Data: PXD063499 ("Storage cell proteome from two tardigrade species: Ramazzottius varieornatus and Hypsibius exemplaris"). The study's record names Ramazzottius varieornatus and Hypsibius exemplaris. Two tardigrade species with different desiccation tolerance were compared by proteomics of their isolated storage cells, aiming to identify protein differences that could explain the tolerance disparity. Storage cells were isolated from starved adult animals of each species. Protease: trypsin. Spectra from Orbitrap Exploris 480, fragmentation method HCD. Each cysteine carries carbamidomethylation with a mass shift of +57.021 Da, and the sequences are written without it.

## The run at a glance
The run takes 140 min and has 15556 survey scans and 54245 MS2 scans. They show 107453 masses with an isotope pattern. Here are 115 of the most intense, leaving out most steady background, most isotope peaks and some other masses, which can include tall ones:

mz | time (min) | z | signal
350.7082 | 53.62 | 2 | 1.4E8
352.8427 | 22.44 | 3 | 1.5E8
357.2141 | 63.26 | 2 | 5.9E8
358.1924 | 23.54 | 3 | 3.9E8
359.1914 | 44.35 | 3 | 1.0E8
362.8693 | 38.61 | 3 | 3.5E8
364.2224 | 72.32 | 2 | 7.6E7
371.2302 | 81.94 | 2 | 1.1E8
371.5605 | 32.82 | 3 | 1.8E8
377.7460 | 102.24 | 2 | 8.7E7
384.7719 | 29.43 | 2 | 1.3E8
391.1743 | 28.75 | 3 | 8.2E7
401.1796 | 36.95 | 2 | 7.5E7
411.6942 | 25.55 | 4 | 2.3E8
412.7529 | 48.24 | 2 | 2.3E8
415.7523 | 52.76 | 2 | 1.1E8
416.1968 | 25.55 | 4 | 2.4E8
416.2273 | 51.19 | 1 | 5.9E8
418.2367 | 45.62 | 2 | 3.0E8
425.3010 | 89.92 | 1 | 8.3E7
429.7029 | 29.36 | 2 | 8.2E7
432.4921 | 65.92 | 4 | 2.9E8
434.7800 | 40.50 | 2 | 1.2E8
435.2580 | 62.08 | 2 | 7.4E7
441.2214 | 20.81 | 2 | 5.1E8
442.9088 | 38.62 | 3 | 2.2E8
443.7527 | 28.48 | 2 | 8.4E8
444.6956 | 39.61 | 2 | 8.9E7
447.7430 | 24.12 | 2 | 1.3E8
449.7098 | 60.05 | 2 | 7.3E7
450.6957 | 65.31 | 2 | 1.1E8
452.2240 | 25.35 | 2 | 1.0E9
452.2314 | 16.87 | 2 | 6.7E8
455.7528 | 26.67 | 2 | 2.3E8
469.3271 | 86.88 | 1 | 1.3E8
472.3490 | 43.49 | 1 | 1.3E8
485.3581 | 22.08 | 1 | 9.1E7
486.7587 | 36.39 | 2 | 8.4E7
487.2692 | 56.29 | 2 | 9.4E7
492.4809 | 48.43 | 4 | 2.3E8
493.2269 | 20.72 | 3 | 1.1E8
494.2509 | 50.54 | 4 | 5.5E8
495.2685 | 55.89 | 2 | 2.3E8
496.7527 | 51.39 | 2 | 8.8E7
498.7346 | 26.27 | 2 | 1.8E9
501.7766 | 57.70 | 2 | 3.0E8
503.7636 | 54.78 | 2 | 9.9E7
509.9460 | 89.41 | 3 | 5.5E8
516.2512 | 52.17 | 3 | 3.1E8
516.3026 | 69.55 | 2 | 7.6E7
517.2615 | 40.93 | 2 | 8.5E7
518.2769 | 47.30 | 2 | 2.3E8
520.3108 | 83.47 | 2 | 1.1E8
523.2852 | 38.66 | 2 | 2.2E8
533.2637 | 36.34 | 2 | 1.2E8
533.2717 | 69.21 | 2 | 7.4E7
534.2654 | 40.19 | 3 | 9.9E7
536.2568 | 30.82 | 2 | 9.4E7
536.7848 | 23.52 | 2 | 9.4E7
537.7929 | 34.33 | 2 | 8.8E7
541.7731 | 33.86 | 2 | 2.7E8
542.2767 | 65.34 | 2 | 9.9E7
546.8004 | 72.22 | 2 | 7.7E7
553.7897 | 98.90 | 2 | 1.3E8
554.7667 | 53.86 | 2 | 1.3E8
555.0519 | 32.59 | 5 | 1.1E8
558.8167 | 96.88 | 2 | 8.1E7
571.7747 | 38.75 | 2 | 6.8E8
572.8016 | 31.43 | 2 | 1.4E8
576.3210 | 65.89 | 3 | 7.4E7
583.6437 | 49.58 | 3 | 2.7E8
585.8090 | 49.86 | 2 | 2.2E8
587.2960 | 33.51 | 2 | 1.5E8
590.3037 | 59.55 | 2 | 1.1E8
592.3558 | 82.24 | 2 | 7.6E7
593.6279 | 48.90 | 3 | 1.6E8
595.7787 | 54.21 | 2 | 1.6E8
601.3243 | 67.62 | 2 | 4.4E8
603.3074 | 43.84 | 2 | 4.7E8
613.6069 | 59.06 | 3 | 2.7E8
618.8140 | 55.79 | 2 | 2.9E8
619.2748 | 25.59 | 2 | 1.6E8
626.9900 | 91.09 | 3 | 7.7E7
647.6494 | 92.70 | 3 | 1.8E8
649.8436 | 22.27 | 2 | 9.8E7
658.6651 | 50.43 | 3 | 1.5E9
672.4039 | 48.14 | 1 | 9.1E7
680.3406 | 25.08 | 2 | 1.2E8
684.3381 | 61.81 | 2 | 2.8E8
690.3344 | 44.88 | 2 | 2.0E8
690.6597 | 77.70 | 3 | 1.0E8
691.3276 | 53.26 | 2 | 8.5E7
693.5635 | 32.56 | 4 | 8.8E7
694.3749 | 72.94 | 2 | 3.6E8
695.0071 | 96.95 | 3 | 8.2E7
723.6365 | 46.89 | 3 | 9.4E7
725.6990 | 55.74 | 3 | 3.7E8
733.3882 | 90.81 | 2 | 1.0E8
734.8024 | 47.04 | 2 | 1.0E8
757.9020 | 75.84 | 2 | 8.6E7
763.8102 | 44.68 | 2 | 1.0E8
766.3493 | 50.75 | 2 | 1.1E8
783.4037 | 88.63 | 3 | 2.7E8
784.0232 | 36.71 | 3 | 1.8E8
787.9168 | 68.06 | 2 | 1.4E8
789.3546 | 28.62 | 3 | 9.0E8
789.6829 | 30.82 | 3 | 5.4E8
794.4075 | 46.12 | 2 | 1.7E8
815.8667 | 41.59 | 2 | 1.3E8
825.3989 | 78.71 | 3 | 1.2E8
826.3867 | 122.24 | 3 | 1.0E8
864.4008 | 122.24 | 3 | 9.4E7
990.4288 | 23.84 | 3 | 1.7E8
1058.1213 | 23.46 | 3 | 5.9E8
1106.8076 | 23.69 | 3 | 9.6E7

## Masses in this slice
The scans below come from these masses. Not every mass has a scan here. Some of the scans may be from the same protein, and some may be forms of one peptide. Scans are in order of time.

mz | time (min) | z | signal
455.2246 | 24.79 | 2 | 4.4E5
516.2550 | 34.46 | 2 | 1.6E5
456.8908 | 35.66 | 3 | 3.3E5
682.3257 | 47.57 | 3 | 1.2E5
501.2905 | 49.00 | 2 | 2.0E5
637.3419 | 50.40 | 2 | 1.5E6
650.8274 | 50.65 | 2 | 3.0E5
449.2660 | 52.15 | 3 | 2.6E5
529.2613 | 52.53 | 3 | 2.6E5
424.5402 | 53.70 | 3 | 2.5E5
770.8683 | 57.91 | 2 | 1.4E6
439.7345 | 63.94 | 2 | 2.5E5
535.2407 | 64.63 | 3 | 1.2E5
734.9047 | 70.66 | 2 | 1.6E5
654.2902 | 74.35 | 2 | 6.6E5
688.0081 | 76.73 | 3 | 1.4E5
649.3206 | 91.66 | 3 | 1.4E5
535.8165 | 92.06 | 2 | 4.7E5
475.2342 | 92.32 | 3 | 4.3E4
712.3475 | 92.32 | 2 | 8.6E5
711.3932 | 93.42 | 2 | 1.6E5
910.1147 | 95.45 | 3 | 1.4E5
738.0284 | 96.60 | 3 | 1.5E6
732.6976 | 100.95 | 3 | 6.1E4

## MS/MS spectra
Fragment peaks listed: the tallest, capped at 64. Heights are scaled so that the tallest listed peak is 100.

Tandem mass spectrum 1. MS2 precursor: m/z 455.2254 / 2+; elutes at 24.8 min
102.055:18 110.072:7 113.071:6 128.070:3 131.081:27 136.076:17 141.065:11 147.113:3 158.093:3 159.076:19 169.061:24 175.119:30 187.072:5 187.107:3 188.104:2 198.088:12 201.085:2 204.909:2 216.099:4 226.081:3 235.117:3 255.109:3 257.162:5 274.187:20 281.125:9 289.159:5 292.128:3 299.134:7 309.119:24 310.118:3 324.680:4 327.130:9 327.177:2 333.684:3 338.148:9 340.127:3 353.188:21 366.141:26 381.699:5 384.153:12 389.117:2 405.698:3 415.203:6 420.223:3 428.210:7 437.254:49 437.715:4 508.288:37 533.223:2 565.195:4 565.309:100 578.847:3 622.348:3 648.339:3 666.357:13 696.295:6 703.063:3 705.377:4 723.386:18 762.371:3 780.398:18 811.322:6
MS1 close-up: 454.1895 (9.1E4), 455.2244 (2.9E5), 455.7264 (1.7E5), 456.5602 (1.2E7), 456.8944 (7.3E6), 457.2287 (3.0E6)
Annotation: y1 at 175.119; y2 at 274.187; y3 at 437.254; y4 at 508.288; y5 at 565.309; y6 at 666.357; y6^2 at 333.684; y7 at 723.386; y8 at 780.398; b2 at 187.072; y1-17 at 158.093; y2-17 at 257.162; y3-17 at 420.223; y6-18^2 at 324.680; y7-18^2 at 353.188; y8-18^2 at 381.699; b2-18 at 169.061; b3-18 at 226.081; b4-18 at 327.130; b5-18 at 384.153; a1 at 102.055; a2 at 159.076; a3 at 216.099; int GAY at 292.128; Y immonium at 136.076
Putative peptide: EGGTGAYVR (confidence 99%)

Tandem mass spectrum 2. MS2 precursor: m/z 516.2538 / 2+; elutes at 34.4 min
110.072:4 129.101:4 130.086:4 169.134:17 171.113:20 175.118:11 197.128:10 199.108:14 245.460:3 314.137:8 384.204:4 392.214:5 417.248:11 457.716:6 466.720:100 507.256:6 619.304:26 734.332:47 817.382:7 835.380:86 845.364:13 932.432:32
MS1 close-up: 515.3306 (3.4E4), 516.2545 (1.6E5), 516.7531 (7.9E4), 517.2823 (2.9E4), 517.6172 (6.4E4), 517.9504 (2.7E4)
Annotation: y1 at 175.118; y3 at 417.248; y5 at 619.304; y6 at 734.332; y7 at 835.380; y8 at 932.432; y8^2 at 466.720; b2 at 197.128; y8-18^2 at 457.716; a2 at 169.134; int PT-28 at 171.113; int PT at 199.108; int PTD at 314.137
Putative peptide: VPTDSDIER (confidence 99%)

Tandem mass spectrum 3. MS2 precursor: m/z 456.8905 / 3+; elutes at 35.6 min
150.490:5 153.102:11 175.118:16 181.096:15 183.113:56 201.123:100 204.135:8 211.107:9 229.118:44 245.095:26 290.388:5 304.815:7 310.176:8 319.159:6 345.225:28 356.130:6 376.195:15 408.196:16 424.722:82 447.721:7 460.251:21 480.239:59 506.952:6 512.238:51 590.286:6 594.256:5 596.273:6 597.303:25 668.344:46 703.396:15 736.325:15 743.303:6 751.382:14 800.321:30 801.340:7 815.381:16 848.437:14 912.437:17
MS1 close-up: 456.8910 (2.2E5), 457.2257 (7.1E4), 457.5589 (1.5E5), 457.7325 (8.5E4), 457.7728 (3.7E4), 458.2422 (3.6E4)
Annotation: y1 at 175.118; y3 at 345.225; y4 at 460.251; y5 at 597.303; y6 at 668.344; y7 at 815.381; y7^2 at 408.196; y8 at 912.437; b2 at 229.118; y7-64 at 751.382; y7-64^2 at 376.195; y8-64 at 848.437; y8-18^2 at 447.721; y9-18^2 at 512.238; b2-18 at 211.107; b3-18 at 310.176; a2 at 201.123; int PM(+15.99) at 245.095
Putative peptide: EVVEPM(+15.99)AHDGLR (confidence 99%)

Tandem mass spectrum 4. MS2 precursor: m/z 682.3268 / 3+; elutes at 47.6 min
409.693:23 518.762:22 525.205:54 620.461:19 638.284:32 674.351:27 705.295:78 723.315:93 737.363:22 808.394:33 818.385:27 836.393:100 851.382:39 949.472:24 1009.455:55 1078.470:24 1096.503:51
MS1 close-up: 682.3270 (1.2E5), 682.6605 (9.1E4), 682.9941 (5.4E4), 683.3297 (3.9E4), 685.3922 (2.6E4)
Annotation: y6 at 638.284; y7 at 737.363; y8 at 851.382; y10 at 1009.455; y11 at 1096.503; y16^2 at 818.385; b5 at 525.205; b7 at 723.315; b8 at 836.393; b9 at 949.472; b10^2 at 518.762; y11-18 at 1078.470; b7-18 at 705.295; b8-18^2 at 409.693; a8 at 808.394
Putative peptide: NAHSDPTLLSGTNVM(+15.99)EGSAK (confidence 90%)

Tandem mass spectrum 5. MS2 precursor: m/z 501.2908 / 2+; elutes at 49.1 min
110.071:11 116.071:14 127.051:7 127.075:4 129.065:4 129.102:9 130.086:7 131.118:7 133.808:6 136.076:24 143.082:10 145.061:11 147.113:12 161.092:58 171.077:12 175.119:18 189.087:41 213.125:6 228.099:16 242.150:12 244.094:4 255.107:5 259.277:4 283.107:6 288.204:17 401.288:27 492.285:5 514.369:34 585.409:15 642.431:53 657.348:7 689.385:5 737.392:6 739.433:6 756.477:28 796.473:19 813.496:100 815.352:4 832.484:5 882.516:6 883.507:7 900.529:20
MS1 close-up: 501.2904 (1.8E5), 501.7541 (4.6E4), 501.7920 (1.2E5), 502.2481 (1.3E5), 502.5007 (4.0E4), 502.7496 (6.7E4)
Annotation: y1 at 175.119; y2 at 288.204; y3 at 401.288; y4 at 514.369; y5 at 585.409; y6 at 642.431; y7 at 756.477; y8 at 813.496; y9 at 900.529; b2 at 189.087; y8-17 at 796.473; y9-18 at 882.516; y9-17 at 883.507; b2-18 at 171.077; b3-18 at 228.099; a2 at 161.092; parent-18^2 at 492.285; int SG-18 at 127.051; int GA at 129.065; int SG at 145.061; int GAL at 242.150
Putative peptide: TSGNGALILR (confidence 99%)

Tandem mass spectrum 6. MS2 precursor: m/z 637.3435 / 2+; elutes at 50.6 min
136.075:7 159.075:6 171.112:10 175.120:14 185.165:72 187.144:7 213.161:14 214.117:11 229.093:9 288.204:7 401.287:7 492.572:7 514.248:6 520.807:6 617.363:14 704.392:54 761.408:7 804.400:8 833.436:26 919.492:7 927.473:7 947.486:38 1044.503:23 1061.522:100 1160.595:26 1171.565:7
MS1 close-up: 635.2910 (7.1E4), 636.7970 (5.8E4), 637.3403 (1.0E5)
Annotation: y1 at 175.120; y2 at 288.204; y3 at 401.287; y5 at 617.363; y6 at 704.392; y7 at 833.436; y8 at 947.486; y9 at 1061.522; y10 at 1160.595; b2 at 213.161; y9-17 at 1044.503; a2 at 185.165; int NN at 229.093
Putative peptide: IVNNESSEILR (confidence 65%); alternatively IVNNESSEIIR (confidence 30%)
The I/L forms fit the peaks equally well.

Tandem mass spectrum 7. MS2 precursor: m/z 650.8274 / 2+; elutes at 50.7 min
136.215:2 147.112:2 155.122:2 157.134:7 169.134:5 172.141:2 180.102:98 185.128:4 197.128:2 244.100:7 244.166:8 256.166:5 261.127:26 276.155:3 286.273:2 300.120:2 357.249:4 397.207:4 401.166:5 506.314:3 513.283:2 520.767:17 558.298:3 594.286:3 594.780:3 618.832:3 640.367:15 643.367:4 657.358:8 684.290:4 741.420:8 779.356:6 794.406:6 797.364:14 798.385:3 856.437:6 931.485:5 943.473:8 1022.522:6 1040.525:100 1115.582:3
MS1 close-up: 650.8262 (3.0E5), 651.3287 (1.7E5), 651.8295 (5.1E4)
Annotation: y1 at 147.112; y2 at 244.166; y3 at 357.249; y6 at 640.367; y7 at 741.420; y8 at 856.437; y9 at 943.473; y10 at 1040.525; y10^2 at 520.767; y11^2 at 594.286; b2 at 261.127; y10-18 at 1022.522; b2-64 at 197.128; int PSD at 300.120; int PGEL at 397.207; int PSDT at 401.166
Putative peptide: IM(+15.99)PSDTPGELPK (confidence 99%)

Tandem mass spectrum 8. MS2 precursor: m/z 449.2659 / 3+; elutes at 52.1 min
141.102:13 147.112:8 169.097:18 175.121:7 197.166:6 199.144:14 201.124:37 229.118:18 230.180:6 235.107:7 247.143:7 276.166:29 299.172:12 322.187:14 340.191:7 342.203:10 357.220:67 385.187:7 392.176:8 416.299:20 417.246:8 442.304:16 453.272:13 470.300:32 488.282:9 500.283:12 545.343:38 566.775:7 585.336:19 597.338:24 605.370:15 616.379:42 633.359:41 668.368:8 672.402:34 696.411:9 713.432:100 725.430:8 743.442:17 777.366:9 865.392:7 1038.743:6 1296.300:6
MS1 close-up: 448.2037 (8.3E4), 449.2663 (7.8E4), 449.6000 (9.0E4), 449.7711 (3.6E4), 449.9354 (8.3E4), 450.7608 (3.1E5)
Annotation: y1 at 147.112; y3 at 416.299; y4 at 545.343; y5 at 616.379; y6 at 713.432; b3 at 357.220; b4 at 470.300; b5 at 633.359; y6-17 at 696.411; b3-17 at 340.191; b4-17 at 453.272; a4 at 442.304; a5 at 605.370; int PA-28 at 141.102; int PA at 169.097; int LD-28 at 201.124; int LD at 229.118; int LDL at 342.203
Putative peptide: KLDLYPAELRK (confidence 99%)

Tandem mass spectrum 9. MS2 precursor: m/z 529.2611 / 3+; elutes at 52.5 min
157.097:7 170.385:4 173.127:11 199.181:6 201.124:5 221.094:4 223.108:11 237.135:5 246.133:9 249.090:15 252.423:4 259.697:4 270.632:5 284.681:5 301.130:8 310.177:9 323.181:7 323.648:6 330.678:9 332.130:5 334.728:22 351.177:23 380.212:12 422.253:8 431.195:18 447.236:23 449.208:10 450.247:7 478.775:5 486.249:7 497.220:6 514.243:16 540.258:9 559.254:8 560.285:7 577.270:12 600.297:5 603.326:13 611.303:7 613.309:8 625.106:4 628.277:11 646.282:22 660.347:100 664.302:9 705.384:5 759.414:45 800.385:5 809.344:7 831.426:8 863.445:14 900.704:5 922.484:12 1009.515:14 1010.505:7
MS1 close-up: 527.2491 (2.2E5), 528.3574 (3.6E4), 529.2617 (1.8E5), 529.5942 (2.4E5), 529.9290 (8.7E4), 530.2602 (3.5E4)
Annotation: y2 at 310.177; y3 at 447.236; y5 at 603.326; y6 at 660.347; y6^2 at 330.678; y7 at 759.414; y7^2 at 380.212; y8 at 922.484; y9 at 1009.515; b2 at 249.090; b4 at 449.208; b5 at 577.270; b6 at 664.302; y10-18^2 at 560.285; b3-18 at 332.130; b4-18 at 431.195; b5-18 at 559.254; b6-64 at 600.297; b6-18 at 646.282; b7-18 at 809.344; a2 at 221.094; int VG at 157.097; int TV-28 at 173.127; int TV at 201.124; int VH at 237.135; int HY at 301.130; int GGVH at 351.177
Putative peptide: M(+15.99)TTVQSYVGGVHYK (confidence 99%)

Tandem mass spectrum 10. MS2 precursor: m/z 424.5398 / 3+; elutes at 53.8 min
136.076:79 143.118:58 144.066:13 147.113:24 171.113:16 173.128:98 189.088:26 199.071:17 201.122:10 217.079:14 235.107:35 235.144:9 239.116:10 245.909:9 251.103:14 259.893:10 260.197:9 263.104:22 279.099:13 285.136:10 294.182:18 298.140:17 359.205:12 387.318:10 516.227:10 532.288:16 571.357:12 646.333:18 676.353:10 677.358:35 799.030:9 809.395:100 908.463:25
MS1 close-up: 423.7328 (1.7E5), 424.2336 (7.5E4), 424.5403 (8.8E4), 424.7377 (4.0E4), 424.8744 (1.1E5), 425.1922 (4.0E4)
Annotation: y1 at 147.113; y2 at 294.182; y4 at 532.288; y5 at 646.333; y6 at 809.395; y7 at 908.463; b2 at 263.104; a2 at 235.107; int TV-28 at 173.128; int TV at 201.122; int TH at 239.116; int HF at 285.136; Y immonium at 136.076
Putative peptide: FDTVYNTHFK (confidence 98%)

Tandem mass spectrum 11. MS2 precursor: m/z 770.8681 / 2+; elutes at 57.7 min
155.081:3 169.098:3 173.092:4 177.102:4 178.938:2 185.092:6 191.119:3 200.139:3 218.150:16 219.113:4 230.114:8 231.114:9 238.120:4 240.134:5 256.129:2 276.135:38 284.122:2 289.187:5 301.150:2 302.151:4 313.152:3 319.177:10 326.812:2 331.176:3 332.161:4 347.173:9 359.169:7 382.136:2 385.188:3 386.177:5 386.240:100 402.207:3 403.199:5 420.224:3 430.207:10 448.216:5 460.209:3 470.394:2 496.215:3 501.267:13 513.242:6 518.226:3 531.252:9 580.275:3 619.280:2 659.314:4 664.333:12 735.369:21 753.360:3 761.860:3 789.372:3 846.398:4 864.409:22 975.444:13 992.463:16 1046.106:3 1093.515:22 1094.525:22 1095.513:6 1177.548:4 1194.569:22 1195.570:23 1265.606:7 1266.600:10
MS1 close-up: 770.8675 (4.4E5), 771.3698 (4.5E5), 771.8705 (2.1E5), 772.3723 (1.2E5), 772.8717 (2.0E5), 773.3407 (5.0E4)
Annotation: y2 at 218.150; y3 at 289.187; y4 at 386.240; y5 at 501.267; y6 at 664.333; y7 at 735.369; y8 at 864.409; y9 at 992.463; y10 at 1093.515; y11 at 1194.569; y12 at 1265.606; b3 at 276.135; b4 at 347.173; b5 at 448.216; y2-18 at 200.139; y8-18 at 846.398; y9-17 at 975.444; y11-17 at 1177.548; b5-18 at 430.207; b6-18 at 531.252; b7-18 at 659.314; a4 at 319.177; a5 at 420.224; parent-18^2 at 761.860; int AT-18 at 155.081; int PA at 169.098; int AT at 173.092; int FA-28 at 191.119; int FA at 219.113; int TQ at 230.114; int PAA at 240.134; int DPA at 284.122; y10 isotope at 1094.525; y11 isotope at 1195.570; y12 isotope at 1266.600
Putative peptide: AGFATTQEAYDPAAK (confidence 99%)

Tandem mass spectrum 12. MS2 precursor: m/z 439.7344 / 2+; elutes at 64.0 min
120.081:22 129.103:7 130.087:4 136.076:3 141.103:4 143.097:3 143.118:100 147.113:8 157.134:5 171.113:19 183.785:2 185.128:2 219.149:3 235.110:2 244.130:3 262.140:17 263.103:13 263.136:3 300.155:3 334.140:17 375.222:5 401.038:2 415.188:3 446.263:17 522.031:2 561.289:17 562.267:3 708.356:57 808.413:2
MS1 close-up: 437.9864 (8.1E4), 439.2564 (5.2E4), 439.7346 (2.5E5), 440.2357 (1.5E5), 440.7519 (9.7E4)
Annotation: y1 at 147.113; y2 at 262.140; y3 at 375.222; y4 at 446.263; y5 at 561.289; y6 at 708.356; b2 at 171.113; y1-18 at 129.103; y1-17 at 130.087; y2-18 at 244.130; a2 at 143.118; int AL-28 at 157.134; int AL at 185.128; int FD-28 at 235.110; int FD at 263.103; int DAL at 300.155; int FDA at 334.140; F immonium at 120.081
Putative peptide: AVFDALDK (confidence 98%)

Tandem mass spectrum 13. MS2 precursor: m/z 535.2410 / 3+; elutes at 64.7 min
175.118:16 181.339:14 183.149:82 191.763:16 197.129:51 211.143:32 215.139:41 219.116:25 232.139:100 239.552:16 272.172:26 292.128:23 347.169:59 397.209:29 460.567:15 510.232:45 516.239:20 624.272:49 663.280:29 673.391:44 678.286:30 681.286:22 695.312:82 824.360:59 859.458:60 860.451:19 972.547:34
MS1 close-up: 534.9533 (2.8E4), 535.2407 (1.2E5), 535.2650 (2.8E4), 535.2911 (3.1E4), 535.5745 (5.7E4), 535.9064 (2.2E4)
Annotation: y1 at 175.118; y2 at 232.139; y3 at 347.169; y4 at 510.232; y5 at 624.272; y6 at 695.312; y7 at 824.360; b5 at 681.286; y6-17 at 678.286; b4-18 at 516.239; b5-18 at 663.280; a2 at 215.139; int YQ at 292.128
Putative peptide: EIYQM(+15.99)VEANYDGR (confidence 99%)

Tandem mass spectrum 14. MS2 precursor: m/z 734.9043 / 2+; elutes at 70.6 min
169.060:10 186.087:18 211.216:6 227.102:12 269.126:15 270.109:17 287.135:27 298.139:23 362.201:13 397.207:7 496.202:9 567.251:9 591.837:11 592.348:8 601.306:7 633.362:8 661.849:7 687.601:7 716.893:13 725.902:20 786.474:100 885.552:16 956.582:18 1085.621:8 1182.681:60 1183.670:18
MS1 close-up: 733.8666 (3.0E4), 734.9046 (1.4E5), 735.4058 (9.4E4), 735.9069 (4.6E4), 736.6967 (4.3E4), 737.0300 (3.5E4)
Annotation: y4 at 362.201; y8 at 786.474; y9 at 885.552; y10 at 956.582; y11 at 1085.621; y12 at 1182.681; y12^2 at 591.837; b2 at 186.087; b3 at 287.135; y13-18^2 at 633.362; b2-17 at 169.060; b3-18 at 269.126; b3-17 at 270.109; b5-17 at 496.202; b6-17 at 567.251; parent-18^2 at 725.902; int PE at 227.102; int PEA at 298.139; int PEAV at 397.207
Putative peptide: QGTPEAVPLLTASGK (confidence 99%)

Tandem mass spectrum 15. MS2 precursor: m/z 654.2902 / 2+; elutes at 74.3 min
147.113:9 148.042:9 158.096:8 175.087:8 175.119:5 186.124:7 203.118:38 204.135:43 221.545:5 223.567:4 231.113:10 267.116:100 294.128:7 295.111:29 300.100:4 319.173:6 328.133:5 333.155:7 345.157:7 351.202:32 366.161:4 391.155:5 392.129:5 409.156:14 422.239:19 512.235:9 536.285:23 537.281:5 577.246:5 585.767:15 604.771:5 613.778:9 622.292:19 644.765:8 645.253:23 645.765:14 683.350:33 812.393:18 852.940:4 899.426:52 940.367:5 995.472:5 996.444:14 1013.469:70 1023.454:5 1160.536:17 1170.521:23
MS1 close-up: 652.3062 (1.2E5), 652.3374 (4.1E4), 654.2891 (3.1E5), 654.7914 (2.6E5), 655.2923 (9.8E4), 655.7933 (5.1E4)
Annotation: y1 at 147.113; y2 at 204.135; y3 at 351.202; y4 at 422.239; y5 at 536.285; y6 at 683.350; y7 at 812.393; y8 at 899.426; y9 at 1013.469; y10 at 1160.536; b2 at 295.111; b3 at 409.156; y2-18 at 186.124; y9-17 at 996.444; b2-64 at 231.113; b3-64 at 345.157; b3-17 at 392.129; a2 at 267.116; parent-64^2 at 622.292; int FNA at 333.155
Putative peptide: M(+15.99)FNSEFNAFGK (confidence 99%)

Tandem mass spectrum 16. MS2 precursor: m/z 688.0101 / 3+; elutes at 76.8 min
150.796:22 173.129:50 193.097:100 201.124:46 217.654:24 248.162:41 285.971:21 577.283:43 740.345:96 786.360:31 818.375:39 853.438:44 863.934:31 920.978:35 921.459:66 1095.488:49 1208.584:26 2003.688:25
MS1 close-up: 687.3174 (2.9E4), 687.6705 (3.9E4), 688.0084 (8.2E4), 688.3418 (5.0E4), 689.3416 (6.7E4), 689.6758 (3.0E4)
Annotation: y2 at 248.162; y5 at 577.283; y6 at 740.345; y7 at 853.438; y15^2 at 863.934; b10 at 1095.488; b11 at 1208.584; a2 at 193.097
Putative peptide: GYNAGRPYSELLYVDDTK as its M+1 isotope (confidence 90%)

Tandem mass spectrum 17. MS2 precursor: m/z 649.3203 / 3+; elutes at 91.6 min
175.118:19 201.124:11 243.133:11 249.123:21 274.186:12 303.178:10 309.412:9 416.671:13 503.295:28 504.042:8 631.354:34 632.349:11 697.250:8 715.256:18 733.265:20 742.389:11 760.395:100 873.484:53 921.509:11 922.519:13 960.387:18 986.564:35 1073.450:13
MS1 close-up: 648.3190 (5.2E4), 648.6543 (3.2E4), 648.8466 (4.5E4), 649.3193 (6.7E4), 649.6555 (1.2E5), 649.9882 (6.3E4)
Annotation: y1 at 175.118; y2 at 303.178; y4 at 503.295; y5 at 631.354; y6 at 760.395; y7 at 873.484; y8 at 986.564; b7 at 733.265; b9 at 960.387; y6-18 at 742.389; b7-18 at 715.256; int SI at 201.124; int IE at 243.133
Putative peptide: ESGNSEEVQLIEQSIQR (confidence 99%)

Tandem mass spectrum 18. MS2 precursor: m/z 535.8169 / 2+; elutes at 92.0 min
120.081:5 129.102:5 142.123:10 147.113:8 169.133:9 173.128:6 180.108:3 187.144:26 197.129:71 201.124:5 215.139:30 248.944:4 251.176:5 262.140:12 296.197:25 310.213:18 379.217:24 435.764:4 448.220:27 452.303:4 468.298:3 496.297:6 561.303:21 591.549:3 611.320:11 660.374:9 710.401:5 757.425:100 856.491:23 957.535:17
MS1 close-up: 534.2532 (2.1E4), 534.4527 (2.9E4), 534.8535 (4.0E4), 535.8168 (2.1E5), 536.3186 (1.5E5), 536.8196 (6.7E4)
Annotation: y1 at 147.113; y2 at 262.140; y3 at 448.220; y4 at 561.303; y5 at 660.374; y6 at 757.425; y6^2 at 379.217; y7 at 856.491; y8 at 957.535; b2 at 215.139; y1-18 at 129.102; b2-18 at 197.129; b3-18 at 296.197; a2 at 187.144; int TV-28 at 173.128; int TV at 201.124; int PVL at 310.213; int PVLWD at 611.320
Putative peptide: ITVPVLWDK (confidence 99%)

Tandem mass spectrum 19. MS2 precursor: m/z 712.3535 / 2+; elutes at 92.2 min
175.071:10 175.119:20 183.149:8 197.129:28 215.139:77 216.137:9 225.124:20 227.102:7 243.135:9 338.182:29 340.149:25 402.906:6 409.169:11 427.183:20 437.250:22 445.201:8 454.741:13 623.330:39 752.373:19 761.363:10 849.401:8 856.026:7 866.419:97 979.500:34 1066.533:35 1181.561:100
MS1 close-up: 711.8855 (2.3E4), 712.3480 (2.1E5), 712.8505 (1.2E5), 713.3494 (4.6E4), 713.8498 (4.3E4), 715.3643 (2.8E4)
Annotation: y1 at 175.119; y2 at 338.182; y3 at 437.250; y4 at 623.330; y5 at 752.373; y6 at 866.419; y7 at 979.500; y8 at 1066.533; y9 at 1181.561; b2 at 243.135; b2-18 at 225.124; b3-18 at 340.149; b4-18 at 427.183; a2 at 215.139
Putative peptide: EIDSINEWVYR (confidence 90%)

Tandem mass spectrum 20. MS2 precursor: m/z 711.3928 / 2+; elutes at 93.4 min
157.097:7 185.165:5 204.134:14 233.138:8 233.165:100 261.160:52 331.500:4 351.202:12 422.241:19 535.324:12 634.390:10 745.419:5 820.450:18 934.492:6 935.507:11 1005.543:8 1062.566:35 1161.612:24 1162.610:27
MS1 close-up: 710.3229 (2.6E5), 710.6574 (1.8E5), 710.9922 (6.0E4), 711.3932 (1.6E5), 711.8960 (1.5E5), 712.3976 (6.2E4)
Annotation: y2 at 204.134; y3 at 351.202; y4 at 422.241; y5 at 535.324; y6 at 634.390; y8 at 820.450; y9 at 934.492; y10 at 1005.543; y11 at 1062.566; y12 at 1161.612; b2 at 261.160; y7-18 at 745.419; a2 at 233.165; int VG at 157.097; y12 isotope at 1162.610
Putative peptide: FIVGANGEVLAFGK (confidence 99%)

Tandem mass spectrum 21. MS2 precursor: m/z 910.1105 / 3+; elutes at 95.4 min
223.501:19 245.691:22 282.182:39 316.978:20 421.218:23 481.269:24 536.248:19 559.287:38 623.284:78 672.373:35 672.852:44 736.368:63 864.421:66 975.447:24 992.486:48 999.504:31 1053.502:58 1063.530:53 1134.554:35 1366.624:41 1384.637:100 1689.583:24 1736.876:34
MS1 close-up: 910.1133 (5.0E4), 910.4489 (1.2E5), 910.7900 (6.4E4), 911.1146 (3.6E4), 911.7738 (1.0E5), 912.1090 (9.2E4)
Annotation: y3 at 421.218; y4 at 536.248; y5 at 623.284; y6 at 736.368; y7 at 864.421; y8 at 992.486; y9 at 1063.530; y10 at 1134.554; y12^2 at 672.852; b10 at 1053.502; b13 at 1384.637; b17 at 1736.876; y5-64 at 559.287; y6-64 at 672.373; y8-17 at 975.447; b13-18 at 1366.624; int PLA at 282.182
Putative peptide: SGVDTELVHDPSFPLAAQQLSDVM(+15.99)R (confidence 90%)

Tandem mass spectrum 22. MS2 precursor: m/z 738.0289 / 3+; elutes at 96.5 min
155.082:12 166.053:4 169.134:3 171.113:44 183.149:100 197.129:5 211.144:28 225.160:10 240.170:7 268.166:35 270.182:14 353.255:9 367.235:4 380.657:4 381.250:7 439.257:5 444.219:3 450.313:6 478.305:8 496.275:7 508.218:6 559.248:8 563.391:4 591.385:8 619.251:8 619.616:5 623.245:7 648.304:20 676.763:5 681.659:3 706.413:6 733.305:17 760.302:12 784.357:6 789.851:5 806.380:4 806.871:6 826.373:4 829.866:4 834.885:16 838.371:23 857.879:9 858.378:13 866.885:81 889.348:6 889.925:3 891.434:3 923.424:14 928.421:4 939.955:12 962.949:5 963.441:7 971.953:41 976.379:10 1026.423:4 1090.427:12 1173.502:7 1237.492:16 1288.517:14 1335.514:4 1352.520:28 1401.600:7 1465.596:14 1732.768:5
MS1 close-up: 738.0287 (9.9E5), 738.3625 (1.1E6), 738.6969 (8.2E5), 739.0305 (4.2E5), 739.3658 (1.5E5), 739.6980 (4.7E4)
Annotation: y1 at 166.053; y4 at 508.218; y5 at 623.245; y6 at 760.302; y6^2 at 380.657; y7 at 889.348; y8 at 976.379; y9 at 1090.427; y10 at 1237.492; y10^2 at 619.251; y11 at 1352.520; y11^2 at 676.763; y12 at 1465.596; y12^2 at 733.305; y13^2 at 789.851; y14^2 at 838.371; y15 at 1732.768; y15^2 at 866.885; y16^2 at 923.424; y17^2 at 971.953; y17^3 at 648.304; b2 at 171.113; b3 at 270.182; b4 at 367.235; y4-64 at 444.219; y5-64 at 559.248; y9-64 at 1026.423; y11-64 at 1288.517; y12-64 at 1401.600; y14-64^2 at 806.380; y14-17^2 at 829.866; y15-64^2 at 834.885; y15-18^2 at 857.879; y15-17^2 at 858.378; y17-64^2 at 939.955; y17-18^2 at 962.949; y17-17^2 at 963.441; int GP at 155.082; int VP-28 at 169.134; int PI-28 at 183.149; int VP at 197.129; int PI at 211.144; int PIG at 268.166; int IGPI at 381.250; int PIID at 439.257; int PIGPI at 478.305; int PIGPII at 591.385
Putative peptide: GIVPIGPIIDFNSEHDRGEM(+15.99) (confidence 99%)

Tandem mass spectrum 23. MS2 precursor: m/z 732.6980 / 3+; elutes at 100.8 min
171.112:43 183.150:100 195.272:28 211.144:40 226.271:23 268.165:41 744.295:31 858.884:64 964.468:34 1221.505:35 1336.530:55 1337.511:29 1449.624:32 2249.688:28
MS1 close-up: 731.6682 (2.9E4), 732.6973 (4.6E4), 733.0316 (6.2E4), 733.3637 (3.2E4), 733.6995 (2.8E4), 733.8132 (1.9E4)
Relative to scan 22, this peptide measures about 15.99 Da lighter. Shared peaks include that scan's b2. Moved by the same mass, divided by the ion's charge: scan 22's y6 to 744.295, y10 to 1221.505, y11 to 1336.530, y12 to 1449.624, y15^2 to 858.884.
Annotation: y6 at 744.295; y10 at 1221.505; y11 at 1336.530; y12 at 1449.624; y15^2 at 858.884; b2 at 171.112; int PI-28 at 183.150; int PI at 211.144; int PIG at 268.165
Putative peptide: GIVPIGPIIDFNSEHDRGEM (confidence 90%)

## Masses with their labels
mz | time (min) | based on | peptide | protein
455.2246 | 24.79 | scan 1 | EGGTGAYVR | GST N-terminal domain-containing protein (A0A1D1V3V9)
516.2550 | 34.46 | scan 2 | VPTDSDIER | Calcium-transporting ATPase (A0A1D1UYJ8)
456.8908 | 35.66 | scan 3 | EVVEPM(+15.99)AHDGLR | Calcium-transporting ATPase (A0A1D1UYJ8)
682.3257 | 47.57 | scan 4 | NAHSDPTLLSGTNVM(+15.99)EGSAK | Calcium-transporting ATPase (A0A1D1UYJ8)
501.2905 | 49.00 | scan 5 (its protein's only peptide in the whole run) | TSGNGALILR | Uncharacterized protein (A0A1D1V795) (rests on one peptide)
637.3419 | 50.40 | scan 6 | IVNNESSEILR (I or L uncertain) | GST N-terminal domain-containing protein (A0A1D1V3V9)
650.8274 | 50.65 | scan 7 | IM(+15.99)PSDTPGELPK | Calcium-transporting ATPase (A0A1D1UYJ8)
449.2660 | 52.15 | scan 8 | KLDLYPAELRK | GST N-terminal domain-containing protein (A0A1D1V3V9)
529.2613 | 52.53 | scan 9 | M(+15.99)TTVQSYVGGVHYK | Calcium-transporting ATPase (A0A1D1UYJ8)
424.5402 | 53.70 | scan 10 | FDTVYNTHFK | GST N-terminal domain-containing protein (A0A1D1V3V9)
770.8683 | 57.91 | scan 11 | AGFATTQEAYDPAAK | GST N-terminal domain-containing protein (A0A1D1V3V9)
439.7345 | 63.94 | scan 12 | AVFDALDK | GST N-terminal domain-containing protein (A0A1D1V3V9)
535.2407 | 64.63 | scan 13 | EIYQM(+15.99)VEANYDGR | GST N-terminal domain-containing protein (A0A1D1V3V9)
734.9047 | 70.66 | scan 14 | QGTPEAVPLLTASGK | Calcium-transporting ATPase (A0A1D1UYJ8)
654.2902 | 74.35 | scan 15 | M(+15.99)FNSEFNAFGK | GST N-terminal domain-containing protein (A0A1D1V3V9)
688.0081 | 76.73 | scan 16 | GYNAGRPYSELLYVDDTK as its M+1 isotope | Calcium-transporting ATPase (A0A1D1UYJ8)
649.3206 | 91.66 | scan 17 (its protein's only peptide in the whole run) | ESGNSEEVQLIEQSIQR | Ubiquitin conjugation factor E4 A (A0A1D1UWV4) (rests on one peptide)
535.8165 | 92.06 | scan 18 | ITVPVLWDK | GST N-terminal domain-containing protein (A0A1D1V3V9)
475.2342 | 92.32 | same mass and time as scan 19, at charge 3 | EIDSINEWVYR | GST N-terminal domain-containing protein (A0A1D1V3V9)
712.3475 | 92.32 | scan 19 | EIDSINEWVYR | GST N-terminal domain-containing protein (A0A1D1V3V9)
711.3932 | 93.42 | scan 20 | FIVGANGEVLAFGK | Calcium-transporting ATPase (A0A1D1UYJ8)
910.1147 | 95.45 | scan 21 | SGVDTELVHDPSFPLAAQQLSDVM(+15.99)R | Calcium-transporting ATPase (A0A1D1UYJ8)
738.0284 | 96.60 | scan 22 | GIVPIGPIIDFNSEHDRGEM(+15.99) | GST N-terminal domain-containing protein (A0A1D1V3V9)
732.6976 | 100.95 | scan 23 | GIVPIGPIIDFNSEHDRGEM | GST N-terminal domain-containing protein (A0A1D1V3V9)

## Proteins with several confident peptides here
- Scans 1, 6, 8, 10, 11, 12, 13, 15, 18, 19, 22 and 23: 11 peptides of GST N-terminal domain-containing protein (RvY_07194, A0A1D1V3V9). These scans cover residues 49-57, 145-166, 171-192, 198-219, 228-250, 280-289 and 338-357 of its 357 residues.
- Scans 2, 3, 4, 7, 9, 14, 16, 20 and 21: 9 peptides of Calcium-transporting ATPase (RvY_05571, A0A1D1UYJ8). These scans cover residues 5-29, 237-256, 472-485, 515-526, 601-614, 623-634, 1077-1085, 1148-1165 and 1203-1217 of its 1227 residues.